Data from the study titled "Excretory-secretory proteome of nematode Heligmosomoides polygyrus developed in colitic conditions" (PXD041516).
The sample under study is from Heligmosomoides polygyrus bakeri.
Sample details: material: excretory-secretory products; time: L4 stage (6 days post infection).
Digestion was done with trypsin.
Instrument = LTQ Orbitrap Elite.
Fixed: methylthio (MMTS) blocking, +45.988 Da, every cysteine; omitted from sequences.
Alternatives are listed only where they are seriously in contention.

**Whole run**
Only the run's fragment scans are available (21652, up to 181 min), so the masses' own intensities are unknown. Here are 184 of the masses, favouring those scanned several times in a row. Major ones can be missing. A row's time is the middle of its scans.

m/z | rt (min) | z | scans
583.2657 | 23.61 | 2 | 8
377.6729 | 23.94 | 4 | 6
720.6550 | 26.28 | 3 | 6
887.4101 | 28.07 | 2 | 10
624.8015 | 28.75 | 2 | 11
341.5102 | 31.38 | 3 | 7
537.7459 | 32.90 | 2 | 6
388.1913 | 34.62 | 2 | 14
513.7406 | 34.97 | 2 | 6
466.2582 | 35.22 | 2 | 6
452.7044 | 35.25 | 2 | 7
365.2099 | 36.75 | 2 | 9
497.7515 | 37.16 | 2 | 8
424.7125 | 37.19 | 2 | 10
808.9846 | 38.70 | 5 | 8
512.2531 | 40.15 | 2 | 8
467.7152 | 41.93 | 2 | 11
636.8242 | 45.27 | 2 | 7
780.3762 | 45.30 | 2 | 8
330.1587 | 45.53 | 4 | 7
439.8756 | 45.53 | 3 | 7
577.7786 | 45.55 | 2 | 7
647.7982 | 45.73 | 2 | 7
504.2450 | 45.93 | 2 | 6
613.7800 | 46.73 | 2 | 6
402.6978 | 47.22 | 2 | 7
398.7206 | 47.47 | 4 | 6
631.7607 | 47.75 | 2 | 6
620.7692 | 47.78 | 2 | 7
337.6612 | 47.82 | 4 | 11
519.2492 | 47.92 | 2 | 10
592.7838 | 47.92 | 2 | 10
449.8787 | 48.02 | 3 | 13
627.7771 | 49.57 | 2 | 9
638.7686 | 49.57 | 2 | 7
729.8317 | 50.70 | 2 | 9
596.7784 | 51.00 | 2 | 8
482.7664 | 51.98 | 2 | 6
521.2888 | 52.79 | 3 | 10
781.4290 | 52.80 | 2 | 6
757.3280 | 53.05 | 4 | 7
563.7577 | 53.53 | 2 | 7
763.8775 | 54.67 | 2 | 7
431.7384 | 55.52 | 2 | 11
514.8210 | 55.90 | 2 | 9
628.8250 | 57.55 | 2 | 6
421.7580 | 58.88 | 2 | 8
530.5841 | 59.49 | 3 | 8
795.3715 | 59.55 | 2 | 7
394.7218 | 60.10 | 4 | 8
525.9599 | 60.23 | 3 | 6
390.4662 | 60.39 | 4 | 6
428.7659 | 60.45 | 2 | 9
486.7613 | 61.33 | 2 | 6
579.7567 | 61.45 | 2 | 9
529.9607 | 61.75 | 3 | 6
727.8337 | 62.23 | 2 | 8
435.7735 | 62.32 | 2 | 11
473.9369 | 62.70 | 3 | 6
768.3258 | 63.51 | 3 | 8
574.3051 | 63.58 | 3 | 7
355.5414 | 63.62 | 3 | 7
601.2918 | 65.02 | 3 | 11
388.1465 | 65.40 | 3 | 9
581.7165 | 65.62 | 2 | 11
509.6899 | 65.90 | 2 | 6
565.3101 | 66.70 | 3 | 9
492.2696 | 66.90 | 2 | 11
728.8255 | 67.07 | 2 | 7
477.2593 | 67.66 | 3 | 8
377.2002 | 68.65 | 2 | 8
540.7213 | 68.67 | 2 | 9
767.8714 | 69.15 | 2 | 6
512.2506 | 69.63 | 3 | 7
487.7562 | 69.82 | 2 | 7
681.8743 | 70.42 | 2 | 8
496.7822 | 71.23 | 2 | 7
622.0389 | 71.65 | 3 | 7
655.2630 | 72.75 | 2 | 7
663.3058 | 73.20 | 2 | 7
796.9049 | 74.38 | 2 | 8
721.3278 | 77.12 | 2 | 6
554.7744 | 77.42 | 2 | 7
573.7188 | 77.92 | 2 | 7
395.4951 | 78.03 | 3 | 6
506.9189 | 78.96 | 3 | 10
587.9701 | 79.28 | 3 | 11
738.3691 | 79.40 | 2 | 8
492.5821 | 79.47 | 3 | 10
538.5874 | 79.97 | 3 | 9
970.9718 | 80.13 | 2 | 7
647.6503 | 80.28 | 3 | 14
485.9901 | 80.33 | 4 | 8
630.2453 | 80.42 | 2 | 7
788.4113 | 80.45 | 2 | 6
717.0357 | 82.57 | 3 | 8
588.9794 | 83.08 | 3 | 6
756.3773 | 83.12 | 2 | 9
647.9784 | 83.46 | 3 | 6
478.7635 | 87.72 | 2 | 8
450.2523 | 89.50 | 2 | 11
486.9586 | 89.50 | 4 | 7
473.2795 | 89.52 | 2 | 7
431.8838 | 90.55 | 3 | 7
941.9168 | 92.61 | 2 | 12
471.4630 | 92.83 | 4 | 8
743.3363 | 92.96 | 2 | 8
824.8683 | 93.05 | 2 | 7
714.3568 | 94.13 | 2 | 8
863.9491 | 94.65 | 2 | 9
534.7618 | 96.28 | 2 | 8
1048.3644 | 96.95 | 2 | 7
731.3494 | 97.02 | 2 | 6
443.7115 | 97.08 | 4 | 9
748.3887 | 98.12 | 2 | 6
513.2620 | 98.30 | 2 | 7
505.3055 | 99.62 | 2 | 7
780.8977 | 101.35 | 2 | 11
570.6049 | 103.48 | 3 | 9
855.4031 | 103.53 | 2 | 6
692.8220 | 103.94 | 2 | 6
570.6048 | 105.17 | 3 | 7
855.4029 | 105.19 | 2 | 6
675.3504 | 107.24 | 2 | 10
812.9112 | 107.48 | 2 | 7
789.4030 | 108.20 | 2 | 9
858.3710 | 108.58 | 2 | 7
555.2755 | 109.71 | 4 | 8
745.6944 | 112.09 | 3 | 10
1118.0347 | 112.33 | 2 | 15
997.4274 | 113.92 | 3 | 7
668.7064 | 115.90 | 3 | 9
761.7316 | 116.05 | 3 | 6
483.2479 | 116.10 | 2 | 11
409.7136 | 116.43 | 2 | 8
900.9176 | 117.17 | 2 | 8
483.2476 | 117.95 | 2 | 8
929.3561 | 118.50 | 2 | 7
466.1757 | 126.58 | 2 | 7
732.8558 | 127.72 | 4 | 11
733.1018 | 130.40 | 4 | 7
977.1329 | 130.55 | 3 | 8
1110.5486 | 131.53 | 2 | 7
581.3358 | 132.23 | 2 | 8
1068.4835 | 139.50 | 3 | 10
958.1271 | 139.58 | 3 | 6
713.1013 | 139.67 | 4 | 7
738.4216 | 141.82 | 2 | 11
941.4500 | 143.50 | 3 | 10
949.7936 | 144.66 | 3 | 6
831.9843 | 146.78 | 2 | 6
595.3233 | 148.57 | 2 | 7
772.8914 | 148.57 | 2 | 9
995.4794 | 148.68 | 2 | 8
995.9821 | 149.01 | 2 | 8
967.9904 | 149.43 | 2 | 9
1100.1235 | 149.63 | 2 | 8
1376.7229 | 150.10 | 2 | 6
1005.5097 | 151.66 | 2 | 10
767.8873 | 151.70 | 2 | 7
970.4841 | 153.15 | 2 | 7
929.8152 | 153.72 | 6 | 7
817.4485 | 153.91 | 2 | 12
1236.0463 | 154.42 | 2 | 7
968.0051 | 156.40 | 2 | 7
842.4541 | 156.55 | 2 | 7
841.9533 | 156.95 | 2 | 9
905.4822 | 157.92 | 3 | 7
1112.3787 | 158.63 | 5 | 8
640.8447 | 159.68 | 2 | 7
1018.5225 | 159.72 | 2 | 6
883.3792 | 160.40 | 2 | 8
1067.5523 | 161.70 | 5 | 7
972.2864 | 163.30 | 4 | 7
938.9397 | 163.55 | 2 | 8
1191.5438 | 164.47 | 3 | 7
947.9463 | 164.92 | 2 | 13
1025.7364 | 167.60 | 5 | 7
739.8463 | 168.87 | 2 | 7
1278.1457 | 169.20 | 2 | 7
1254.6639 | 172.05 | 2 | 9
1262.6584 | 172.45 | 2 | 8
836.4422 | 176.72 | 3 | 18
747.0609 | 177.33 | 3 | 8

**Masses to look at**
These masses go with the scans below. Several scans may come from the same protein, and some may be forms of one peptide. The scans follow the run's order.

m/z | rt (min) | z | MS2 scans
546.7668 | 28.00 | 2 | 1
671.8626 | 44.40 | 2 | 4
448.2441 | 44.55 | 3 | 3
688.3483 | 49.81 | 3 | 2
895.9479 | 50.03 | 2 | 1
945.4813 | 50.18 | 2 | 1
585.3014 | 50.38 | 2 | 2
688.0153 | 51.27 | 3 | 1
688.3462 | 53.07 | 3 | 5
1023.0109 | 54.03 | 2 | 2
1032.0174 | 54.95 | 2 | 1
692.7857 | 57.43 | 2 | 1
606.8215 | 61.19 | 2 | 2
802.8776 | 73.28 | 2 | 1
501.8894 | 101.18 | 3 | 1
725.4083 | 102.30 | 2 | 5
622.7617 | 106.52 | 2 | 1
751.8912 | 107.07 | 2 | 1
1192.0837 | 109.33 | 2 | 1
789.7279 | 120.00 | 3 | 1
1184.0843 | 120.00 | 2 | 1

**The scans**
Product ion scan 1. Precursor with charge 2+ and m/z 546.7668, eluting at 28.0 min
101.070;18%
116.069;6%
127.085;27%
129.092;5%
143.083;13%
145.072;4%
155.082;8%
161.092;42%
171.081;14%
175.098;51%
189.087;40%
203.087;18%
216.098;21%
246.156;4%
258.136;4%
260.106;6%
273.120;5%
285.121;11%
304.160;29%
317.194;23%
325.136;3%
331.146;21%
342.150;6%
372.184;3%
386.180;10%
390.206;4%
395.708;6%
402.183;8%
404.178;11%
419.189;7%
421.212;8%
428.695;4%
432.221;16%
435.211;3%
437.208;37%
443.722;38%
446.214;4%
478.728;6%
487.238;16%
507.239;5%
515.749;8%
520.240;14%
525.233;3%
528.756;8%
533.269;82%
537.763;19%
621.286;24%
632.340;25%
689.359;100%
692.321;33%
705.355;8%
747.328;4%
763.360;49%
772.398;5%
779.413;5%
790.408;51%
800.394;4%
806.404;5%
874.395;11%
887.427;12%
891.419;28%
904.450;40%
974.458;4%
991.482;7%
Peaks accounted for: 246.156 is y2 +AR; 317.194 is y3 +A; 432.221 is y4 +D; 533.269 is y5 +T; 632.340 is y6 +V; 689.359 is y7 +G; 790.408 is y8 +T; 395.708 is y8²⁺; 904.450 is y9 +N; 991.482 is y10 +S; 189.087 is b2 +TS; 404.178 is b4 +NT; 258.136 is y5-H2O²⁺; 772.398 is y8-H2O; 887.427 is y9-NH3; 443.722 is y9-H2O²⁺; 974.458 is y10-NH3; 487.238 is y10-H2O²⁺; 285.121 is b3-H2O; 161.092 is a2; 537.763 is precursor-H2O²⁺; 143.083 is internal AA; 216.098 is internal NT; 273.120 is internal NTG
Peptide call: TSNTGVTDAAR, 0.99
Source protein: SCP domain-containing protein (HPBE_LOCUS4593, A0A183FE39)

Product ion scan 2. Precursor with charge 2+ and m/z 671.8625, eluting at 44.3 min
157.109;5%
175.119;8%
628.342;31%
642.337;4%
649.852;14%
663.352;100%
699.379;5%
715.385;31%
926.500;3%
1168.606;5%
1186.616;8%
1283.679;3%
Peaks accounted for: 175.119 is y1 +R; 715.385 is y6; 1186.616 is y11; 628.342 is b6; 699.379 is b7 +A; 926.500 is b9 +IN; 1168.606 is b11 +QN; 157.109 is y1-H2O; 663.352 is precursor-NH3²⁺
Peptide call: RTAALDAINQNR, 0.90
Source protein: SCP domain-containing protein (HPBE_LOCUS4593, A0A183FE39)

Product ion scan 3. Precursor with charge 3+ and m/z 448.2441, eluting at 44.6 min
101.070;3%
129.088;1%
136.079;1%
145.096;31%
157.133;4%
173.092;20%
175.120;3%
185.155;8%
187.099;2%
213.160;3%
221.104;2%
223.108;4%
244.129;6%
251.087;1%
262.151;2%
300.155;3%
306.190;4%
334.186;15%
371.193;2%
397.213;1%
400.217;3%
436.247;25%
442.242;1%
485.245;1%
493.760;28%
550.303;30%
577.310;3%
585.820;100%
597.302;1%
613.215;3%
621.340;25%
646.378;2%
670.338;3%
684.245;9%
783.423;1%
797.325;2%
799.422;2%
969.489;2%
Peaks accounted for: 175.120 is y1 +R; 436.247 is y7²⁺; 493.760 is y8²⁺ +D; 550.303 is y9²⁺ +L; 585.820 is y10²⁺ +A; 621.340 is y11²⁺ +A; 173.092 is b2 +TA; 244.129 is b3 +A; 670.338 is y5-NH3; 783.423 is y6-NH3; 969.489 is y8-NH3; 485.245 is y8-NH3²⁺; 577.310 is y10-NH3²⁺; 145.096 is a2; 442.242 is precursor-H2O³⁺; 300.155 is internal ALD; 371.193 is internal AALD; 101.070 is imm. Q
Peptide call: TAALDAINQNRR, 0.99
Source protein: SCP domain-containing protein (HPBE_LOCUS4593, A0A183FE39)

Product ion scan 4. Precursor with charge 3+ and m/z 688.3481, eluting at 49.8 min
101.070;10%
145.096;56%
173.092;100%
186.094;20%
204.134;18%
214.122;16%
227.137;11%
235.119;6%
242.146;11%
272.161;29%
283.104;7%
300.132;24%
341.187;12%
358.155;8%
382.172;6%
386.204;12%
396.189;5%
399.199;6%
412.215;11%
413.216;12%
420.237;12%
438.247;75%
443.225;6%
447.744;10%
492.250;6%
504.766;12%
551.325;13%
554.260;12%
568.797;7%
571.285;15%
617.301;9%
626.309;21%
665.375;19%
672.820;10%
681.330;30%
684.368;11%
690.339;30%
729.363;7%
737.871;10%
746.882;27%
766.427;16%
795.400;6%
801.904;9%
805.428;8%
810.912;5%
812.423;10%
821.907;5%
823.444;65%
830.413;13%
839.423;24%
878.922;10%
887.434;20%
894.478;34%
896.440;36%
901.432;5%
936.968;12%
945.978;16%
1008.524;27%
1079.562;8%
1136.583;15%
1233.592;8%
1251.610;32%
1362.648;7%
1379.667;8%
Peaks accounted for: 204.134 is y2 +GK; 438.247 is y4 +PH; 665.375 is y6 +NL; 766.427 is y7 +T; 823.444 is y8 +G; 894.478 is y9 +A; 447.744 is y9²⁺; 1008.524 is y10 +N; 504.766 is y10²⁺; 1079.562 is y11 +A; 1136.583 is y12 +G; 568.797 is y12²⁺; 1251.610 is y13 +N[+0.9840]; 626.309 is y13²⁺; 1379.667 is y14 +Q; 690.339 is y14²⁺; 746.882 is y15²⁺ +L; 810.912 is y16²⁺ +Q; 839.423 is y17²⁺ +G; 896.440 is y18²⁺ +N; 945.978 is y19²⁺ +V; 173.092 is b2 +TA; 272.161 is b3 +V; 386.204 is b4 +N; 443.225 is b5 +G; 571.285 is b6 +Q; 684.368 is b7 +L; 812.423 is b8 +Q; 420.237 is y4-H2O; 805.428 is y8-H2O; 1233.592 is y13-H2O; 617.301 is y13-H2O²⁺; 1362.648 is y14-NH3; 681.330 is y14-H2O²⁺; 737.871 is y15-H2O²⁺; 801.904 is y16-H2O²⁺; 830.413 is y17-H2O²⁺; 887.434 is y18-H2O²⁺; 936.968 is y19-H2O²⁺; 554.260 is b6-NH3; 795.400 is b8-NH3; 145.096 is a2; 235.119 is internal PH; 300.132 is internal NGQ; 399.199 is internal VNGQ; 413.216 is internal NGQL; 101.070 is imm. Q
Peptide call: TAVNGQLQN[+0.9840]GANAGTNLPHGK, 0.99
Source protein: SCP domain-containing protein (HPBE_LOCUS4593, A0A183FE39)

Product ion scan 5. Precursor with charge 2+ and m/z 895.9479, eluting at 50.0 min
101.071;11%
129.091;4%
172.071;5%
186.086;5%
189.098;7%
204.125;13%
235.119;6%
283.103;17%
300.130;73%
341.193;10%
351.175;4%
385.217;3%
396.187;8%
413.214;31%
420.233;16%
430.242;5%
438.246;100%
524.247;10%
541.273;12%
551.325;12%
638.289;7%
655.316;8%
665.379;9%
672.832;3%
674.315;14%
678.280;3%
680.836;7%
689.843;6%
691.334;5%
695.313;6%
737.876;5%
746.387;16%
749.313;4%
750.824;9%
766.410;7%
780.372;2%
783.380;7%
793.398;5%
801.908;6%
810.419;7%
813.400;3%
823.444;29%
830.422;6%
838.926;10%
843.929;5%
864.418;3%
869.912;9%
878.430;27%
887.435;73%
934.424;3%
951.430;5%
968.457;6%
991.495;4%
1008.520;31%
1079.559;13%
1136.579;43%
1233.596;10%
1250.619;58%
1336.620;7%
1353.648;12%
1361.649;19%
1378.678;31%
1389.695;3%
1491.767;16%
Against scan 4, the neutral mass is about 272.14 Da lighter. Recurring here: scan 4's y4, y6, y8, y10, y11 and y12.
Peaks accounted for: 341.193 is y3 +HGK; 438.246 is y4 +P; 551.325 is y5 +L; 665.379 is y6 +N; 823.444 is y8 +GT; 1008.520 is y10 +NA; 1079.559 is y11 +A; 1136.579 is y12 +G; 1250.619 is y13 +N; 1378.678 is y14 +Q; 689.843 is y14²⁺; 1491.767 is y15 +L; 746.387 is y15²⁺; 810.419 is y16²⁺ +Q; 838.926 is y17²⁺ +G; 172.071 is b2 +NG; 300.130 is b3 +Q; 413.214 is b4 +L; 541.273 is b5 +Q; 655.316 is b6 +N; 783.380 is b8 +GA; 968.457 is b10 +NA; 1353.648 is b14; 420.233 is y4-H2O; 991.495 is y10-NH3; 1233.596 is y13-NH3; 1361.649 is y14-NH3; 680.836 is y14-H2O²⁺; 737.876 is y15-NH3²⁺; 801.908 is y16-NH3²⁺; 830.422 is y17-NH3²⁺; 283.103 is b3-NH3; 396.187 is b4-NH3; 524.247 is b5-NH3; 638.289 is b6-NH3; 695.313 is b7-NH3; 951.430 is b10-NH3; 1336.620 is b14-NH3; 385.217 is a4; 887.435 is precursor-NH3²⁺; 186.086 is internal GQ; 235.119 is internal PH; 101.071 is imm. Q
Peptide call: NGQLQNGANAGTNLPHGK, 0.99
Source protein: SCP domain-containing protein (HPBE_LOCUS4593, A0A183FE39)

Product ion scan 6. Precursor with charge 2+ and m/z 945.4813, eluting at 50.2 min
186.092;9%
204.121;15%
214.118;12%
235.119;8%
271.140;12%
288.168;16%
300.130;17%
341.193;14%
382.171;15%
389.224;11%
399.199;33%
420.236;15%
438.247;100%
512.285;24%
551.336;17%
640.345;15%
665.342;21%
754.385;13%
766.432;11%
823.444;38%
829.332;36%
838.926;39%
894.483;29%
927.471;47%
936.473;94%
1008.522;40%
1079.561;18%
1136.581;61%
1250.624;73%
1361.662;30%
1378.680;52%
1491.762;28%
Compared with scan 5, this peptide measures about 99.07 Da heavier. Recurring here: that scan's y8, y10, y11, y12, y13, y14, y15 and y17²⁺. Moved by the same mass: scan 5's b2 to 271.140 (b3 here), b3 to 399.199 (b4 here), b4 to 512.285 (b5 here), b5 to 640.345 (b6 here), b6 to 754.385 (b7 here).
Peaks accounted for: 341.193 is y3 +HGK; 438.247 is y4 +P; 551.336 is y5 +L; 823.444 is y8 +GTN; 894.483 is y9 +A; 1008.522 is y10 +N; 1079.561 is y11 +A; 1136.581 is y12 +G; 1250.624 is y13 +N; 1378.680 is y14 +Q; 1491.762 is y15 +L; 838.926 is y17²⁺ +GQ; 214.118 is b2 +VN; 271.140 is b3 +G; 399.199 is b4 +Q; 512.285 is b5 +L; 640.345 is b6 +Q; 754.385 is b7 +N; 420.236 is y4-H2O; 1361.662 is y14-NH3; 382.171 is b4-NH3; 936.473 is precursor-H2O²⁺; 235.119 is internal PH; 300.130 is internal NGQ
Peptide call: VNGQLQNGANAGTNLPHGK, 0.99
Source protein: SCP domain-containing protein (HPBE_LOCUS4593, A0A183FE39)

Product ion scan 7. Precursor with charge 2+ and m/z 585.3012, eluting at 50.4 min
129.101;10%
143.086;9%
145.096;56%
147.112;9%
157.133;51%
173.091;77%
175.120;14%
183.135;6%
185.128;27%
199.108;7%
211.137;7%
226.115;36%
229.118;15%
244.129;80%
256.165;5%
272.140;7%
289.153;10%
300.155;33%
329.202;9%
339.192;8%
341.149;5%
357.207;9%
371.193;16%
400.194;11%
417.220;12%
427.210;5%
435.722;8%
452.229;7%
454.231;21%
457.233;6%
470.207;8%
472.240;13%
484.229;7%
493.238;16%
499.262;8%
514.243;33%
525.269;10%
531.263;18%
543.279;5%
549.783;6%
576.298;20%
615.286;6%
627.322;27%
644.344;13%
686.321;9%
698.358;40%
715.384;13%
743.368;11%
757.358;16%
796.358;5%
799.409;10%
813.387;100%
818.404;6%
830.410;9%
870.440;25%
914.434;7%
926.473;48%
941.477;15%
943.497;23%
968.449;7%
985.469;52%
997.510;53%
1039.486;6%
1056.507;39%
Peaks accounted for: none
Peptide call: not identified

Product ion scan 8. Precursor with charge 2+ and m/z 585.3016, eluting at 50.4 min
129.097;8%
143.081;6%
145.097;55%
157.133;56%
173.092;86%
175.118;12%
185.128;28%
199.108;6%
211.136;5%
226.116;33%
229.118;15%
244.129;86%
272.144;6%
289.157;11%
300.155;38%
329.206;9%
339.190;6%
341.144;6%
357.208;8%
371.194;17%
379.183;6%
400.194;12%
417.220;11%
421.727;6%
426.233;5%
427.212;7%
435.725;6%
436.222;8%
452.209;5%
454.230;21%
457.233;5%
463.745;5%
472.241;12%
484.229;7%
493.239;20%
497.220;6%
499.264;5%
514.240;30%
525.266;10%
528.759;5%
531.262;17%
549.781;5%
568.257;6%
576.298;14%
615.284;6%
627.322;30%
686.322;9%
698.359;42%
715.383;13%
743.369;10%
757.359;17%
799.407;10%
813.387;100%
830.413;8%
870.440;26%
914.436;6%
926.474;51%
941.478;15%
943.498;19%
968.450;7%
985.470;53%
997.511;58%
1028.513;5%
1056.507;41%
Peaks accounted for: none
Peptide call: unidentified

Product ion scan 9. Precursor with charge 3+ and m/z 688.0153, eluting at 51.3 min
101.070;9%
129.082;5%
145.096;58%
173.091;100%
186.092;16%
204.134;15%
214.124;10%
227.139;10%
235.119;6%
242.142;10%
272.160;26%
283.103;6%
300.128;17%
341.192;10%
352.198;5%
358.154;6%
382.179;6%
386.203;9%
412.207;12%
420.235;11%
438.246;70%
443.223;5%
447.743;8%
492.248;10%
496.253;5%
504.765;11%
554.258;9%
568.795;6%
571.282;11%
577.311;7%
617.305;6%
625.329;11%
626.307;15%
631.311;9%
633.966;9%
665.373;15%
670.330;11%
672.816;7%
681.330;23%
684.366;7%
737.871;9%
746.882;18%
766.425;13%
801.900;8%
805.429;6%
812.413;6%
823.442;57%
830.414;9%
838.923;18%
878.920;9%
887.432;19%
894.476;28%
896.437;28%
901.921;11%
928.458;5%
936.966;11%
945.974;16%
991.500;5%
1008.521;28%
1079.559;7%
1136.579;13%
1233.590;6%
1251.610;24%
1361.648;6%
Relative to scan 4, this peptide measures about 1.00 Da lighter. Recurring here: that scan's y8, y9, y9²⁺, y10, y10²⁺, y11, y12 and y12²⁺. Moved by the same mass, divided by the ion's charge: scan 4's y17²⁺ to 838.923.
Peaks accounted for: 204.134 is y2 +GK; 341.192 is y3 +H; 438.246 is y4 +P; 665.373 is y6 +NL; 766.425 is y7 +T; 823.442 is y8 +G; 894.476 is y9 +A; 447.743 is y9²⁺; 1008.521 is y10 +N; 504.765 is y10²⁺; 1079.559 is y11 +A; 1136.579 is y12 +G; 568.795 is y12²⁺; 838.923 is y17²⁺; 173.091 is b2 +TA; 272.160 is b3 +V; 386.203 is b4 +N; 443.223 is b5 +G; 571.282 is b6 +Q; 684.366 is b7 +L; 420.235 is y4-H2O; 805.429 is y8-H2O; 991.500 is y10-NH3; 496.253 is y10-NH3²⁺; 1233.590 is y13-NH3; 617.305 is y13-NH3²⁺; 1361.648 is y14-NH3; 681.330 is y14-NH3²⁺; 737.871 is y15-NH3²⁺; 801.900 is y16-NH3²⁺; 830.414 is y17-NH3²⁺; 887.432 is y18-NH3²⁺; 936.966 is y19-NH3²⁺; 554.258 is b6-NH3; 145.096 is a2; 235.119 is internal PH; 300.128 is internal NGQ; 101.070 is imm. Q
Peptide call: TAVNGQLQNGANAGTNLPHGK, 0.90
Source protein: SCP domain-containing protein (HPBE_LOCUS4593, A0A183FE39)

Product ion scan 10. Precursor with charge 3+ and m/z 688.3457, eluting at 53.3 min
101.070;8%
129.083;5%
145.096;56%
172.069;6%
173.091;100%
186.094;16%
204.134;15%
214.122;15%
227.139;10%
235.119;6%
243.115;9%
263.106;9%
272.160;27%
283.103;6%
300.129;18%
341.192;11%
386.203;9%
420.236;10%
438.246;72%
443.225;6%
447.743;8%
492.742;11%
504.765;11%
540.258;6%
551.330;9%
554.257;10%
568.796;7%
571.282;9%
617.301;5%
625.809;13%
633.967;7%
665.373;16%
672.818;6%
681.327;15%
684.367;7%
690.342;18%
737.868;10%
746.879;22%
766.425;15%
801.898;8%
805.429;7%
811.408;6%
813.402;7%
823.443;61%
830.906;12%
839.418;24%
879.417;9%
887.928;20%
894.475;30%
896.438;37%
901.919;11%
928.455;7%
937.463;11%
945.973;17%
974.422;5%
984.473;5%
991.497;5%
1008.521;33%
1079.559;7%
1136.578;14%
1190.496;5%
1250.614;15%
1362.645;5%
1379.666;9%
Same precursor as scan 4, but 4 min later. A modification may sit on another residue here, which would move the fragments between the two sites. Shared peaks include that scan's y12, y12²⁺, y14, y14²⁺, y15²⁺, y17²⁺, y18²⁺ and y19²⁺.
Peaks accounted for: 204.134 is y2 +GK; 341.192 is y3 +H; 438.246 is y4 +P; 551.330 is y5 +L; 665.373 is y6 +N; 766.425 is y7 +T; 823.443 is y8 +G; 894.475 is y9 +A; 447.743 is y9²⁺; 1008.521 is y10 +N; 504.765 is y10²⁺; 1079.559 is y11 +A; 1136.578 is y12 +G; 568.796 is y12²⁺; 1250.614 is y13 +N; 625.809 is y13²⁺; 1379.666 is y14 +Q[+0.9840]; 690.342 is y14²⁺; 746.879 is y15²⁺ +L; 839.418 is y17²⁺ +GQ; 896.438 is y18²⁺ +N; 945.973 is y19²⁺ +V; 173.091 is b2 +TA; 272.160 is b3 +V; 386.203 is b4 +N; 443.225 is b5 +G; 571.282 is b6 +Q; 684.367 is b7 +L; 813.402 is b8 +Q[+0.9840]; 984.473 is b10 +NG; 420.236 is y4-H2O; 805.429 is y8-H2O; 991.497 is y10-NH3; 617.301 is y13-NH3²⁺; 1362.645 is y14-NH3; 681.327 is y14-H2O²⁺; 737.868 is y15-H2O²⁺; 801.898 is y16-H2O²⁺; 830.906 is y17-NH3²⁺; 887.928 is y18-NH3²⁺; 937.463 is y19-NH3²⁺; 554.257 is b6-NH3; 145.096 is a2; 235.119 is internal PH; 300.129 is internal NGQ; 101.070 is imm. Q
Peptide call: TAVNGQLQ[+0.9840]NGANAGTNLPHGK, 0.95
Source protein: SCP domain-containing protein (HPBE_LOCUS4593, A0A183FE39)

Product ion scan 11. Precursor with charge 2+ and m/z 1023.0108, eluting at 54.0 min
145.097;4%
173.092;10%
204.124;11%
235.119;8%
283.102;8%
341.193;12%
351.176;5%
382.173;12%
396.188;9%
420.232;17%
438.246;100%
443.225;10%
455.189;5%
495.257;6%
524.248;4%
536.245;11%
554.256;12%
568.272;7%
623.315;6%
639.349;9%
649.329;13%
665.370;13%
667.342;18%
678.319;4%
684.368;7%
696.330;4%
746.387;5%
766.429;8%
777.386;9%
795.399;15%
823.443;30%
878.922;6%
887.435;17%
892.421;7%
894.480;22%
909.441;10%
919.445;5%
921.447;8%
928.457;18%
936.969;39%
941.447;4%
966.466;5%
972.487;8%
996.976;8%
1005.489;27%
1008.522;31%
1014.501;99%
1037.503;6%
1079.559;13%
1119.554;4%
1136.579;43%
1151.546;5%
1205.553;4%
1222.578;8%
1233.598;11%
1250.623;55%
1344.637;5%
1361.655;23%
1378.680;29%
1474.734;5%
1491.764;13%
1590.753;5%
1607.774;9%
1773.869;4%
Against scan 9, this peptide measures about 17.02 Da lighter. Recurring here: scan 9's y3, y4, y6, y8, y9, y10, y11 and y12. Moved by the same mass: scan 9's b6 to 554.256, b7 to 667.342.
Peaks accounted for: 341.193 is y3 +HGK; 438.246 is y4 +P; 665.370 is y6 +NL; 823.443 is y8 +GT; 894.480 is y9 +A; 1008.522 is y10 +N; 1079.559 is y11 +A; 1136.579 is y12 +G; 1250.623 is y13 +N; 1378.680 is y14 +Q; 1491.764 is y15 +L; 746.387 is y15²⁺; 1773.869 is y18 +NGQ[-17.0265]; 887.435 is y18²⁺; 936.969 is y19²⁺ +V; 972.487 is y20²⁺ +A; 173.092 is b2 +TA; 443.225 is b5 +VNG; 554.256 is b6 +Q[-17.0265]; 667.342 is b7 +L; 795.399 is b8 +Q; 909.441 is b9 +N; 966.466 is b10 +G; 1037.503 is b11 +A; 1151.546 is b12 +N; 1222.578 is b13 +A; 1607.774 is b17; 921.447 is b19²⁺ +PH; 420.232 is y4-H2O; 1119.554 is y12-NH3; 1233.598 is y13-NH3; 1361.655 is y14-NH3; 1474.734 is y15-NH3; 878.922 is y18-NH3²⁺; 928.457 is y19-NH3²⁺; 536.245 is b6-H2O; 649.329 is b7-H2O; 777.386 is b8-H2O; 892.421 is b9-NH3; 1205.553 is b13-NH3; 1590.753 is b17-NH3; 941.447 is b20-NH3²⁺; 145.097 is a2; 639.349 is a7; 1014.501 is precursor-NH3²⁺; 235.119 is internal PH; 283.102 is internal NGQ[-17.0265]; 382.173 is internal VNGQ[-17.0265]; 396.188 is internal NGQ[-17.0265]L
Peptide call: TAVNGQ[-17.0265]LQNGANAGTNLPHGK, 0.65 or TAVN[-17.0265]GQLQNGANAGTNLPHGK, 0.10 or other, 0.25
The doubt is over which residue is modified.
Source protein: SCP domain-containing protein (HPBE_LOCUS4593, A0A183FE39), if the peptide is right

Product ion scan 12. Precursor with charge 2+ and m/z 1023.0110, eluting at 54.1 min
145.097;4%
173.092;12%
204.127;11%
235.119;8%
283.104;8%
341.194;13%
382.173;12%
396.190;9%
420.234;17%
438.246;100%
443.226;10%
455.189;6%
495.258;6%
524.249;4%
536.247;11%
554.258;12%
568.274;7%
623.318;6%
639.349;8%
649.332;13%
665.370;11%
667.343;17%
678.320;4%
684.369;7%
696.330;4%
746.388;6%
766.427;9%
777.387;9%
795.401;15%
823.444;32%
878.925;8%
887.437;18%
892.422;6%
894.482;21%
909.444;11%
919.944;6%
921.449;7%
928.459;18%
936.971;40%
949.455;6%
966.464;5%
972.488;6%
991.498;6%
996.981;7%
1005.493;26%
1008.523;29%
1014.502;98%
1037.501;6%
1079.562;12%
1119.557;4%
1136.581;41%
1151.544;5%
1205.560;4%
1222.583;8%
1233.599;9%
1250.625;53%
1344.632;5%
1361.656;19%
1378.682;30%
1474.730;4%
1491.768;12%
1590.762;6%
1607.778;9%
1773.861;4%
Relative to scan 9, the neutral mass is about 17.02 Da lighter. The peaks in common include that scan's y4, y6, y7, y8, y9, y10, y11 and y12. Moved by the same mass: that scan's b6 to 554.258, b7 to 667.343.
Peaks accounted for: 341.194 is y3 +HGK; 438.246 is y4 +P; 665.370 is y6 +NL; 766.427 is y7 +T; 823.444 is y8 +G; 894.482 is y9 +A; 1008.523 is y10 +N; 1079.562 is y11 +A; 1136.581 is y12 +G; 1250.625 is y13 +N; 1378.682 is y14 +Q; 1491.768 is y15 +L; 746.388 is y15²⁺; 1773.861 is y18 +NGQ[-17.0265]; 887.437 is y18²⁺; 936.971 is y19²⁺ +V; 972.488 is y20²⁺ +A; 173.092 is b2 +TA; 443.226 is b5 +VNG; 554.258 is b6 +Q[-17.0265]; 667.343 is b7 +L; 795.401 is b8 +Q; 909.444 is b9 +N; 966.464 is b10 +G; 1037.501 is b11 +A; 1151.544 is b12 +N; 1222.583 is b13 +A; 1607.778 is b17; 921.449 is b19²⁺ +PH; 420.234 is y4-H2O; 991.498 is y10-NH3; 1119.557 is y12-NH3; 1233.599 is y13-NH3; 1361.656 is y14-NH3; 1474.730 is y15-NH3; 878.925 is y18-NH3²⁺; 928.459 is y19-NH3²⁺; 536.247 is b6-H2O; 649.332 is b7-H2O; 777.387 is b8-H2O; 892.422 is b9-NH3; 1205.560 is b13-NH3; 1590.762 is b17-NH3; 145.097 is a2; 639.349 is a7; 1014.502 is precursor-NH3²⁺; 235.119 is internal PH; 283.104 is internal NGQ[-17.0265]; 382.173 is internal VNGQ[-17.0265]; 396.190 is internal NGQ[-17.0265]L
Peptide call: TAVNGQ[-17.0265]LQNGANAGTNLPHGK, 0.70 or TAVN[-17.0265]GQLQNGANAGTNLPHGK, 0.05 or other, 0.25
The doubt is over which residue is modified.
Source protein: SCP domain-containing protein (HPBE_LOCUS4593, A0A183FE39), if the peptide is right

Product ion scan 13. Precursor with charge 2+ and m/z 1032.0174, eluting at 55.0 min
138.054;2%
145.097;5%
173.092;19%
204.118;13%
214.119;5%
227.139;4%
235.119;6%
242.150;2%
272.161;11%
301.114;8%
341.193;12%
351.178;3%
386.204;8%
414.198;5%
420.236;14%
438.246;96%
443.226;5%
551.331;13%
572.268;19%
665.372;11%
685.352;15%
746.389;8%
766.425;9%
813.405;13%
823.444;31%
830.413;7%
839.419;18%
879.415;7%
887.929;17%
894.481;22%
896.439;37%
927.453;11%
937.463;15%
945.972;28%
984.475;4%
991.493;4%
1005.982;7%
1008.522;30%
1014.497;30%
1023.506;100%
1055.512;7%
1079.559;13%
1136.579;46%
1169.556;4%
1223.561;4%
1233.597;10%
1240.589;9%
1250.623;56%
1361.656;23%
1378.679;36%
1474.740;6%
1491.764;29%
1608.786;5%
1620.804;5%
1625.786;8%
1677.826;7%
Same neutral mass as scan 4, at another charge, but 5 min later. A modification may sit on another residue here, which would move the fragments between the two sites. The peaks in common include scan 4's y8, y9, y10, y11, y12, y17²⁺, y18²⁺ and y19²⁺.
Peaks accounted for: 341.193 is y3 +HGK; 438.246 is y4 +P; 551.331 is y5 +L; 665.372 is y6 +N; 766.425 is y7 +T; 823.444 is y8 +G; 894.481 is y9 +A; 1008.522 is y10 +N; 1079.559 is y11 +A; 1136.579 is y12 +G; 1250.623 is y13 +N; 1378.679 is y14 +Q; 1491.764 is y15 +L; 746.389 is y15²⁺; 1620.804 is y16 +Q[+0.9840]; 1677.826 is y17 +G; 839.419 is y17²⁺; 896.439 is y18²⁺ +N; 945.972 is y19²⁺ +V; 173.092 is b2 +TA; 272.161 is b3 +V; 386.204 is b4 +N; 443.226 is b5 +G; 572.268 is b6 +Q[+0.9840]; 685.352 is b7 +L; 813.405 is b8 +Q; 927.453 is b9 +N; 984.475 is b10 +G; 1055.512 is b11 +A; 1169.556 is b12 +N; 1240.589 is b13 +A; 1625.786 is b17; 420.236 is y4-H2O; 991.493 is y10-NH3; 1233.597 is y13-NH3; 1361.656 is y14-NH3; 1474.740 is y15-NH3; 830.413 is y17-H2O²⁺; 887.929 is y18-NH3²⁺; 937.463 is y19-NH3²⁺; 1223.561 is b13-NH3; 145.097 is a2; 1023.506 is precursor-NH3²⁺; 214.119 is internal VN; 235.119 is internal PH; 242.150 is internal LQ; 301.114 is internal NGQ[+0.9840]; 414.198 is internal NGQ[+0.9840]L
Peptide call: TAVNGQ[+0.9840]LQNGANAGTNLPHGK, 0.99
Source protein: SCP domain-containing protein (HPBE_LOCUS4593, A0A183FE39)

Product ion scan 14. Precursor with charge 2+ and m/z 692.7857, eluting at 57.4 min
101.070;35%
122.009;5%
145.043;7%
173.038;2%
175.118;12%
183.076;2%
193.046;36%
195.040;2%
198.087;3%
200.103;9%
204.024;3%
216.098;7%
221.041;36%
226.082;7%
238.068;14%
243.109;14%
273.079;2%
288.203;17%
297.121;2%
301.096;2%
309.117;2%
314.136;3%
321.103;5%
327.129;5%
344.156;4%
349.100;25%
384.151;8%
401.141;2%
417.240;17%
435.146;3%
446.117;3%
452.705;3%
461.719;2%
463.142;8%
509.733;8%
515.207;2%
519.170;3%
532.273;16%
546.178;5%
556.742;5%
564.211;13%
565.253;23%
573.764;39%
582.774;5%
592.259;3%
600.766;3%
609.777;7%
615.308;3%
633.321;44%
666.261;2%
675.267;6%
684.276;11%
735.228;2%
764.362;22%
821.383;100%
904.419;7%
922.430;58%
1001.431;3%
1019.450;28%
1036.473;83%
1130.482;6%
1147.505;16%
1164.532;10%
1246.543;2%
Peaks accounted for: 175.118 is y1 +R; 288.203 is y2 +L; 532.273 is y4 +DE; 633.321 is y5 +T; 764.362 is y6 +M; 821.383 is y7 +G; 922.430 is y8 +T; 461.719 is y8²⁺; 1036.473 is y9 +N; 1164.532 is y10 +Q; 582.774 is y10²⁺; 221.041 is b2 +CA; 349.100 is b3 +Q; 463.142 is b4 +N; 615.308 is y5-H2O; 904.419 is y8-H2O; 1019.450 is y9-NH3; 509.733 is y9-H2O²⁺; 1147.505 is y10-NH3; 573.764 is y10-H2O²⁺; 609.777 is y11-NH3²⁺; 446.117 is b4-NH3; 546.178 is b5-H2O; 735.228 is b7-NH3; 122.009 is a1; 193.046 is a2; 321.103 is a3; 435.146 is a4; 684.276 is precursor-NH3²⁺; 198.087 is internal NT-H2O; 200.103 is internal AQ; 216.098 is internal NT; 243.109 is internal QN; 344.156 is internal QNT; 101.070 is imm. Q
Peptide call: CAQNTGMTDELR, 0.99
Source protein: SCP domain-containing protein (HPBE_LOCUS4593, A0A183FE39)

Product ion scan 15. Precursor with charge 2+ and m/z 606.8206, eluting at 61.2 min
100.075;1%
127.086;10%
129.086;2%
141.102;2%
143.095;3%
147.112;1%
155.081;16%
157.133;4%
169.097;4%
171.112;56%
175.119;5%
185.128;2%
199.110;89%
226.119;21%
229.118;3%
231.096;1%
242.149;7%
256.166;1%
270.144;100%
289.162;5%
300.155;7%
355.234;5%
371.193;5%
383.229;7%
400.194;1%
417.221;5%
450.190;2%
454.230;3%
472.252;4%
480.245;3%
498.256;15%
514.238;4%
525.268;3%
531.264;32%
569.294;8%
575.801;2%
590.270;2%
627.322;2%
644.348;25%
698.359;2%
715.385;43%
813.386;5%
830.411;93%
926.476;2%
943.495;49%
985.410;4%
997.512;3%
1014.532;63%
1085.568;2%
Compared with scan 2, the neutral mass is about 130.08 Da lighter. Recurring here: that scan's y1 and y6. Shifted by that mass: that scan's b6 to 498.256 (b5 here), b7 to 569.294 (b6 here).
Peaks accounted for: 175.119 is y1 +R; 289.162 is y2 +N; 417.221 is y3 +Q; 531.264 is y4 +N; 644.348 is y5 +I; 715.385 is y6 +A; 830.411 is y7 +D; 943.495 is y8 +L; 472.252 is y8²⁺; 1014.532 is y9 +A; 1085.568 is y10 +A; 199.110 is b2 +[+26.0157]-TA; 270.144 is b3 +A; 383.229 is b4 +L; 498.256 is b5 +D; 569.294 is b6 +A; 400.194 is y3-NH3; 514.238 is y4-NH3; 627.322 is y5-NH3; 698.359 is y6-NH3; 813.386 is y7-NH3; 926.476 is y8-NH3; 997.512 is y9-NH3; 480.245 is b5-H2O; 100.075 is a1; 171.112 is a2; 242.149 is a3; 355.234 is a4; 157.133 is internal AL-CO; 185.128 is internal AL; 229.118 is internal LD; 256.166 is internal AAL; 300.155 is internal ALD; 371.193 is internal AALD
Peptide call: [+26.0157]-TAALDAINQNR, 0.85 or other, 0.15
Source protein: SCP domain-containing protein (HPBE_LOCUS4593, A0A183FE39)

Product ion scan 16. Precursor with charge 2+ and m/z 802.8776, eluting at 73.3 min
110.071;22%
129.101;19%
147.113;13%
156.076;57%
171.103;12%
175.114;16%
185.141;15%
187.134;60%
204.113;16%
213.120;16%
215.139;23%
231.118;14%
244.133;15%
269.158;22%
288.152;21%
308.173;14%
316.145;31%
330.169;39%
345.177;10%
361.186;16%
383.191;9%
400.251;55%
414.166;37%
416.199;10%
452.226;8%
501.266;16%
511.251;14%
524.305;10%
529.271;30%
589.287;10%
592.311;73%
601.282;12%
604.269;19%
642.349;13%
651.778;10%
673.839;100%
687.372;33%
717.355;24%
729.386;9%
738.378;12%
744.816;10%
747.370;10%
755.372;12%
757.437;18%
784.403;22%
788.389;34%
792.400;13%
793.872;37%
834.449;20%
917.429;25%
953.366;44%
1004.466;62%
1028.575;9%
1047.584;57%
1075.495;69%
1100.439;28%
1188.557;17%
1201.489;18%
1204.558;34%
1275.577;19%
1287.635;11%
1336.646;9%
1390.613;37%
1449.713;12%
Peaks accounted for: 361.186 is y3 +GER; 604.269 is y5 +QD; 717.355 is y6 +I; 788.389 is y7 +A; 917.429 is y8 +E; 1004.466 is y9 +S; 1075.495 is y10 +A; 1204.558 is y11 +E; 1275.577 is y12 +A; 1390.613 is y13 +D; 215.139 is b2 +TL; 330.169 is b3 +D; 601.282 is b6 +AEA; 383.191 is b4-H2O; 793.872 is precursor-H2O²⁺
Peptide call: TLDAEASEAIQDGER, 0.90
Source protein: Coatomer subunit beta' (HPBE_LOCUS6963, A0A183FJ24)

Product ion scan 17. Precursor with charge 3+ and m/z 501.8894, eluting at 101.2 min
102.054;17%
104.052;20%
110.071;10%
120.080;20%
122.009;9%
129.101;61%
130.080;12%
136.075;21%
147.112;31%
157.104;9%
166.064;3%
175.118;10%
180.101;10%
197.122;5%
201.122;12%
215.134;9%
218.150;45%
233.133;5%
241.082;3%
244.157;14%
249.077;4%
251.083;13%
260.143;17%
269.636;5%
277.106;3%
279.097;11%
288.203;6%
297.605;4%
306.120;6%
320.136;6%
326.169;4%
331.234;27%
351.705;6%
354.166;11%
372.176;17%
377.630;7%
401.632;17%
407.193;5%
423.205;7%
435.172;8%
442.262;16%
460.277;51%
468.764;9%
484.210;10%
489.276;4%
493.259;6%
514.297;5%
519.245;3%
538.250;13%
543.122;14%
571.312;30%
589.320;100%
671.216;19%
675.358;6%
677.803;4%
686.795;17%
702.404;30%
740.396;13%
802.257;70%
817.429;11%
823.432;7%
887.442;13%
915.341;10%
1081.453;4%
Peaks accounted for: 147.112 is y1 +K; 218.150 is y2 +A; 331.234 is y3 +L; 460.277 is y4 +E; 589.320 is y5 +E; 702.404 is y6 +L; 351.705 is y6²⁺; 817.429 is y7 +D; 1081.453 is y9 +DC; 260.143 is b2 +MK; 423.205 is b3 +Y; 802.257 is b6 +DCD; 401.632 is b6²⁺; 915.341 is b7 +L; 129.101 is y1-H2O; 201.122 is y2-NH3; 442.262 is y4-H2O; 571.312 is y5-H2O; 677.803 is y11-H2O²⁺; 279.097 is internal YD; 354.166 is internal LEE-H2O; 372.176 is internal LEE; 407.193 is internal KYD; 543.122 is internal YDCD; 102.054 is imm. E; 104.052 is imm. M; 136.075 is imm. Y
Peptide call: MKYDCDLEELAK, 0.99
Source protein: SCP domain-containing protein (HPBE_LOCUS7372, A0A3P7XCT8)

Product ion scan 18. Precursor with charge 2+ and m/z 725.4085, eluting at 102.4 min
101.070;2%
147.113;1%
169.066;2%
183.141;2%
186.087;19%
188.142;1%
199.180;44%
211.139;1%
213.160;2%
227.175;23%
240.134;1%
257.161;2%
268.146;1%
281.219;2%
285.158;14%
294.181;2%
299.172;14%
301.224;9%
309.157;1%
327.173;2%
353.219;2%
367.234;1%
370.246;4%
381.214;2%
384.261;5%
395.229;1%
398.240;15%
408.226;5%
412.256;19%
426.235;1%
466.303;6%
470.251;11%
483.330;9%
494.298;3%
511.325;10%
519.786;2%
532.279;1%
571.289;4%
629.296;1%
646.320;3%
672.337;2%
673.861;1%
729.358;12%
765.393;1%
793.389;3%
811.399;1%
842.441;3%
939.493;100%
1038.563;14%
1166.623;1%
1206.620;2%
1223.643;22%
Peaks accounted for: 147.113 is y1 +K; 294.181 is y2 +F; 408.226 is y3 +N; 571.289 is y4 +Y; 672.337 is y5 +T; 729.358 is y6 +G; 842.441 is y7 +I; 939.493 is y8 +P; 470.251 is y8²⁺; 1038.563 is y9 +V; 519.786 is y9²⁺; 1166.623 is y10 +Q; 1223.643 is y11 +G; 227.175 is b2 +LI; 412.256 is b4 +GQ; 511.325 is b5 +V; 1206.620 is y11-NH3; 395.229 is b4-NH3; 494.298 is b5-NH3; 199.180 is a2; 384.261 is a4; 483.330 is a5; 186.087 is internal GQ; 285.158 is internal GQV; 299.172 is internal IGQ; 367.234 is internal VPIG; 398.240 is internal IGQV; 532.279 is internal PIGTY; 646.320 is internal PIGTYN; 101.070 is imm. Q
Peptide call: LIGQVPIGTYNFK, 0.99
Source protein: SCP domain-containing protein (HPBE_LOCUS4593, A0A183FE39)

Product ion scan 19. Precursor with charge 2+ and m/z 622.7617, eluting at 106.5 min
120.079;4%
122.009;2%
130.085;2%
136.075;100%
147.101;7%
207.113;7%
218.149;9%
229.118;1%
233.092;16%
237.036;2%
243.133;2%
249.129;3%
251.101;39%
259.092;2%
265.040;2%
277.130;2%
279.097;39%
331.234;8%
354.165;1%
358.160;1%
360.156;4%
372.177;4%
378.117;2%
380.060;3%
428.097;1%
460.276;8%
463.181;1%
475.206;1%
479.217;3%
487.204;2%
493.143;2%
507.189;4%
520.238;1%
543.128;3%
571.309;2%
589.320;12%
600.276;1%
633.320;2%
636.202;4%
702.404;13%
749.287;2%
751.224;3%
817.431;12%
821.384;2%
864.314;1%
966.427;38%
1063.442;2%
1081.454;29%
Compared with scan 17, this peptide measures about 259.14 Da lighter. Shared peaks include that scan's y2, y3, y4, y5, y6, y7 and y9.
Peaks accounted for: 218.149 is y2 +AK; 331.234 is y3 +L; 460.276 is y4 +E; 589.320 is y5 +E; 702.404 is y6 +L; 817.431 is y7 +D; 966.427 is y8 +C; 1081.454 is y9 +D; 279.097 is b2 +YD; 428.097 is b3 +C; 130.085 is y1-NH3; 571.309 is y5-H2O; 475.206 is y8-NH3²⁺; 1063.442 is y9-H2O; 251.101 is a2; 229.118 is internal DL; 243.133 is internal LE; 259.092 is internal EE; 354.165 is internal LEE-H2O; 358.160 is internal DLE; 372.177 is internal LEE; 378.117 is internal CDL; 380.060 is internal DCD; 487.204 is internal DLEE; 493.143 is internal DCDL; 136.075 is imm. Y
Peptide call: YDCDLEELAK, 0.99
Source protein: SCP domain-containing protein (HPBE_LOCUS7372, A0A3P7XCT8)

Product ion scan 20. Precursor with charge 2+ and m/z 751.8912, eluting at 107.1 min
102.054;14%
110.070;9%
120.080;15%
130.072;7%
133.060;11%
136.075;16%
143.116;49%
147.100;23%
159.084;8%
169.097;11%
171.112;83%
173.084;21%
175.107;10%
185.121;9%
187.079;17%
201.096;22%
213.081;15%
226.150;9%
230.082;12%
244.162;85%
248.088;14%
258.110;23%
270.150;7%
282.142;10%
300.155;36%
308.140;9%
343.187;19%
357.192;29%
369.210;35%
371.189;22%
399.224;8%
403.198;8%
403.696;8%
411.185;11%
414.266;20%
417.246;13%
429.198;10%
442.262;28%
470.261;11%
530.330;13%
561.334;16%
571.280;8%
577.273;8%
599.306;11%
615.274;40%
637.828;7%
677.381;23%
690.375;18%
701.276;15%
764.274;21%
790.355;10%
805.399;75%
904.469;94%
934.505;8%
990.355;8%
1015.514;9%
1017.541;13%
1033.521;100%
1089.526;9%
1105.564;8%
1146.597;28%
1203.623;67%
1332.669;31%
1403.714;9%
Peaks accounted for: 244.162 is y2 +PK; 414.266 is y4 +GL; 561.334 is y5 +F; 690.375 is y6 +E; 805.399 is y7 +D; 904.469 is y8 +V; 1033.521 is y9 +E; 1146.597 is y10 +L; 1203.623 is y11 +G; 1332.669 is y12 +E; 1403.714 is y13 +A; 171.112 is b2 +VA; 300.155 is b3 +E; 470.261 is b5 +GL; 599.306 is b6 +E; 1089.526 is b10; 1015.514 is y9-H2O; 282.142 is b3-H2O; 143.116 is a2; 442.262 is a5; 258.110 is internal AEG; 371.189 is internal AEGL; 399.224 is internal GLEV; 429.198 is internal EGLE; 102.054 is imm. E; 120.080 is imm. F
Peptide call: VAEGLEVDEFGLPK, 0.99
Source protein: Charged multivesicular body protein 5 (HPBE_LOCUS25826, A0A183GT07)

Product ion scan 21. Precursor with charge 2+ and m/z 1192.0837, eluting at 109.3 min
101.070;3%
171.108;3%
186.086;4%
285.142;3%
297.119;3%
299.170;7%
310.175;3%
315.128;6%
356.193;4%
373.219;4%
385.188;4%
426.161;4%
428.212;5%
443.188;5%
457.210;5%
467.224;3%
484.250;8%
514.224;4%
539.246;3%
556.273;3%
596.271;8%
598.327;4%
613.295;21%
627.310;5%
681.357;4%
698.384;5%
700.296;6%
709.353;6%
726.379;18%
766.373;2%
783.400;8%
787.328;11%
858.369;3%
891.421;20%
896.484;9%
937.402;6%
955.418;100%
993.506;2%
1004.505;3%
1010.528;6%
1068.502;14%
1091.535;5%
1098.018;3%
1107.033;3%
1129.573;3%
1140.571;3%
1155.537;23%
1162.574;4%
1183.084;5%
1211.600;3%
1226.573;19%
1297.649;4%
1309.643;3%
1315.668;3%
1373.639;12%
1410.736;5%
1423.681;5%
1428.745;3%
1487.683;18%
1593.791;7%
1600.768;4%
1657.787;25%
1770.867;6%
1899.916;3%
Peaks accounted for: 310.175 is y2 +YK; 457.210 is y3 +M[+15.9949]; 700.296 is y5 +NE; 787.328 is y6 +S; 858.369 is y7 +A; 955.418 is y8 +P; 1068.502 is y9 +L; 1155.537 is y10 +S; 1226.573 is y11 +A; 1373.639 is y12 +F; 1487.683 is y13 +N; 1600.768 is y14 +L; 1657.787 is y15 +G; 1770.867 is y16 +I; 1899.916 is y17 +E; 1107.033 is y20²⁺ +QGQ; 299.170 is b3 +VAQ; 356.193 is b4 +G; 484.250 is b5 +Q; 613.295 is b6 +E; 726.379 is b7 +I; 783.400 is b8 +G; 896.484 is b9 +L; 1010.528 is b10 +N; 1315.668 is b13 +FAS; 1428.745 is b14 +L; 891.421 is y8-CH4SO; 937.402 is y8-H2O; 1004.505 is y9-CH4SO; 1091.535 is y10-CH4SO; 1162.574 is y11-CH4SO; 1309.643 is y12-CH4SO; 1423.681 is y13-CH4SO; 1593.791 is y15-CH4SO; 1098.018 is y20-H2O²⁺; 467.224 is b5-NH3; 596.271 is b6-NH3; 709.353 is b7-NH3; 766.373 is b8-NH3; 993.506 is b10-NH3; 1140.571 is b11-NH3; 1211.600 is b12-NH3; 1297.649 is b13-H2O; 1410.736 is b14-H2O; 698.384 is a7; 1183.084 is precursor-H2O²⁺; 186.086 is internal QG; 297.119 is internal GQE-H2O; 315.128 is internal GQE; 428.212 is internal GQEI; 443.188 is internal QGQE; 101.070 is imm. Q
Peptide call: VAQGQEIGLNFASLPASNEM[+15.9949]YK, 0.99
Source protein: SCP domain-containing protein (HPBE_LOCUS7372, A0A3P7XCT8)

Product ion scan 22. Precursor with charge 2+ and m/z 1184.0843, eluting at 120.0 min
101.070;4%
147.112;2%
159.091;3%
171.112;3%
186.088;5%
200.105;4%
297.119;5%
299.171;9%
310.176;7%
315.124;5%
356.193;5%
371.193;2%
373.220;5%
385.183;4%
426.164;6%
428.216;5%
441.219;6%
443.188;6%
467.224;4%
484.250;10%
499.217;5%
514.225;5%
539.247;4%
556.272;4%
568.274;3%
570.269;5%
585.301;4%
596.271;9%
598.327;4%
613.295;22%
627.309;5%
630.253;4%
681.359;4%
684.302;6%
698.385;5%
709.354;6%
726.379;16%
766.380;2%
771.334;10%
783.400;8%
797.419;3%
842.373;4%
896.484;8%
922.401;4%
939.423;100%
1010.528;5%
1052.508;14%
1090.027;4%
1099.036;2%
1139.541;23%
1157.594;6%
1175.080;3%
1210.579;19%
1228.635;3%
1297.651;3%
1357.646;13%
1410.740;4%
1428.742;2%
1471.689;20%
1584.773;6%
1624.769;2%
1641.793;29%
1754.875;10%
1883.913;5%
Against scan 21, this peptide measures about 16.00 Da lighter. Shared peaks include that scan's b5, b6, b7, b8, b9, b10, b14 and y2. Moved by the same mass: that scan's y3 to 441.219, y5 to 684.302, y6 to 771.334, y7 to 842.373, y8 to 939.423.
Peaks accounted for: 147.112 is y1 +K; 310.176 is y2 +Y; 441.219 is y3 +M; 684.302 is y5 +NE; 771.334 is y6 +S; 842.373 is y7 +A; 939.423 is y8 +P; 1052.508 is y9 +L; 1139.541 is y10 +S; 1210.579 is y11 +A; 1357.646 is y12 +F; 1471.689 is y13 +N; 1584.773 is y14 +L; 1641.793 is y15 +G; 1754.875 is y16 +I; 1883.913 is y17 +E; 1099.036 is y20²⁺ +QGQ; 171.112 is b2 +VA; 299.171 is b3 +Q; 356.193 is b4 +G; 484.250 is b5 +Q; 613.295 is b6 +E; 726.379 is b7 +I; 783.400 is b8 +G; 896.484 is b9 +L; 1010.528 is b10 +N; 1157.594 is b11 +F; 1228.635 is b12 +A; 1428.742 is b14 +SL; 922.401 is y8-NH3; 1624.769 is y15-NH3; 1090.027 is y20-H2O²⁺; 467.224 is b5-NH3; 596.271 is b6-NH3; 709.354 is b7-NH3; 766.380 is b8-NH3; 1297.651 is b13-H2O; 1410.740 is b14-H2O; 585.301 is a6; 698.385 is a7; 1175.080 is precursor-H2O²⁺; 186.088 is internal QG; 371.193 is internal QEI; 385.183 is internal AQGQ; 428.216 is internal GQEI; 443.188 is internal QGQE; 499.217 is internal PASNE; 630.253 is internal PASNEM; 101.070 is imm. Q
Peptide call: VAQGQEIGLNFASLPASNEMYK, 0.99
Source protein: SCP domain-containing protein (HPBE_LOCUS7372, A0A3P7XCT8)

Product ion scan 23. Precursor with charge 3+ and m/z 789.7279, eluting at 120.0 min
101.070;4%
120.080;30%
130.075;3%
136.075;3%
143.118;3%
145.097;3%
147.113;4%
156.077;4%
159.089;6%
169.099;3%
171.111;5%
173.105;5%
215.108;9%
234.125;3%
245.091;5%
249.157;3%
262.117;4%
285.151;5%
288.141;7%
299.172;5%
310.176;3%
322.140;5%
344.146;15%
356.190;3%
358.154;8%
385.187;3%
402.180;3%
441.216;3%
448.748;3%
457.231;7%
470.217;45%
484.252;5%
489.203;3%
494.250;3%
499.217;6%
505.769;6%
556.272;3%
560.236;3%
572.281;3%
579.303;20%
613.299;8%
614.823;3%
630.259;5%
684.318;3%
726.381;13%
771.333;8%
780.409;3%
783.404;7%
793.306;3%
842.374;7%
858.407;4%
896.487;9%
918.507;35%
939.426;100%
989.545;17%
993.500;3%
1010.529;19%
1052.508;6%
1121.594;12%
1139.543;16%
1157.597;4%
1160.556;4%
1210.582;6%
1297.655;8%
The same neutral mass as scan 22, in a different charge state and at about the same time. Recurring here: that scan's y2, y3, y6, y7, y8, y9, y10 and y11.
Peaks accounted for: 147.113 is y1 +K; 310.176 is y2 +Y; 441.216 is y3 +M; 771.333 is y6 +SNE; 842.374 is y7 +A; 939.426 is y8 +P; 470.217 is y8²⁺; 1052.508 is y9 +L; 1139.543 is y10 +S; 1210.582 is y11 +A; 171.111 is b2 +VA; 299.172 is b3 +Q; 356.190 is b4 +G; 484.252 is b5 +Q; 613.299 is b6 +E; 726.381 is b7 +I; 783.404 is b8 +G; 896.487 is b9 +L; 1010.529 is b10 +N; 1157.597 is b11 +F; 993.500 is b10-NH3; 1297.655 is b13-H2O; 143.118 is a2; 169.099 is internal PA; 234.125 is internal NF-CO; 262.117 is internal NF; 385.187 is internal AQGQ; 499.217 is internal PASNE; 630.259 is internal PASNEM; 101.070 is imm. Q; 120.080 is imm. F; 136.075 is imm. Y
Peptide call: VAQGQEIGLNFASLPASNEMYK, 0.99
Source protein: SCP domain-containing protein (HPBE_LOCUS7372, A0A3P7XCT8)

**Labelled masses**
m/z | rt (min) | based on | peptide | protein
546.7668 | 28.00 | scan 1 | TSNTGVTDAAR | SCP domain-containing protein (A0A183FE39)
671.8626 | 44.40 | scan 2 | RTAALDAINQNR | SCP domain-containing protein (A0A183FE39)
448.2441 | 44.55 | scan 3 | TAALDAINQNRR | SCP domain-containing protein (A0A183FE39)
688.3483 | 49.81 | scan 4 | TAVNGQLQN[+0.9840]GANAGTNLPHGK | SCP domain-containing protein (A0A183FE39)
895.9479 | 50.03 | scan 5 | NGQLQNGANAGTNLPHGK | SCP domain-containing protein (A0A183FE39)
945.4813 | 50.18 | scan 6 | VNGQLQNGANAGTNLPHGK | SCP domain-containing protein (A0A183FE39)
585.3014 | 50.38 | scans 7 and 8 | unknown | -
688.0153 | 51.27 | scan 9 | TAVNGQLQNGANAGTNLPHGK | SCP domain-containing protein (A0A183FE39)
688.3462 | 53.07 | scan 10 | TAVNGQLQ[+0.9840]NGANAGTNLPHGK | SCP domain-containing protein (A0A183FE39)
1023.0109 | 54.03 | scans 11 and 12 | TAVNGQ[-17.0265]LQNGANAGTNLPHGK (uncertain) | SCP domain-containing protein (A0A183FE39), if the peptide is right
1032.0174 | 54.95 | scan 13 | TAVNGQ[+0.9840]LQNGANAGTNLPHGK | SCP domain-containing protein (A0A183FE39)
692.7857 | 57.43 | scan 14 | CAQNTGMTDELR | SCP domain-containing protein (A0A183FE39)
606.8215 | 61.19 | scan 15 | [+26.0157]-TAALDAINQNR | SCP domain-containing protein (A0A183FE39)
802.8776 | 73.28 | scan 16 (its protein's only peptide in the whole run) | TLDAEASEAIQDGER | Coatomer subunit beta' (A0A183FJ24) (rests on one peptide)
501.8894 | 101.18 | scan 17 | MKYDCDLEELAK | SCP domain-containing protein (A0A3P7XCT8)
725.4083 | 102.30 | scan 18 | LIGQVPIGTYNFK | SCP domain-containing protein (A0A183FE39)
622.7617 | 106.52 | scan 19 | YDCDLEELAK | SCP domain-containing protein (A0A3P7XCT8)
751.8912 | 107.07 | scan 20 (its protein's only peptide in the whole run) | VAEGLEVDEFGLPK | Charged multivesicular body protein 5 (A0A183GT07) (rests on one peptide)
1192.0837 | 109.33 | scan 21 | VAQGQEIGLNFASLPASNEM[+15.9949]YK | SCP domain-containing protein (A0A3P7XCT8)
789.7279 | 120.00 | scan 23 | VAQGQEIGLNFASLPASNEMYK | SCP domain-containing protein (A0A3P7XCT8)
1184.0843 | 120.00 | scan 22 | VAQGQEIGLNFASLPASNEMYK | SCP domain-containing protein (A0A3P7XCT8)

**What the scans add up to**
- Scans 1, 2, 3, 4, 5, 6, 9, 10, 13, 14, 15 and 18: 9 peptides of SCP domain-containing protein (HPBE_LOCUS4593, A0A183FE39). These scans cover residues 10-53, 236-247 and 310-322 of its 449 residues. Scans 11 and 12 may belong here too.
- Scans 17, 19, 21, 22 and 23: 3 peptides of SCP domain-containing protein (HPBE_LOCUS7372, A0A3P7XCT8). These scans cover residues 54-87 of its 289 residues.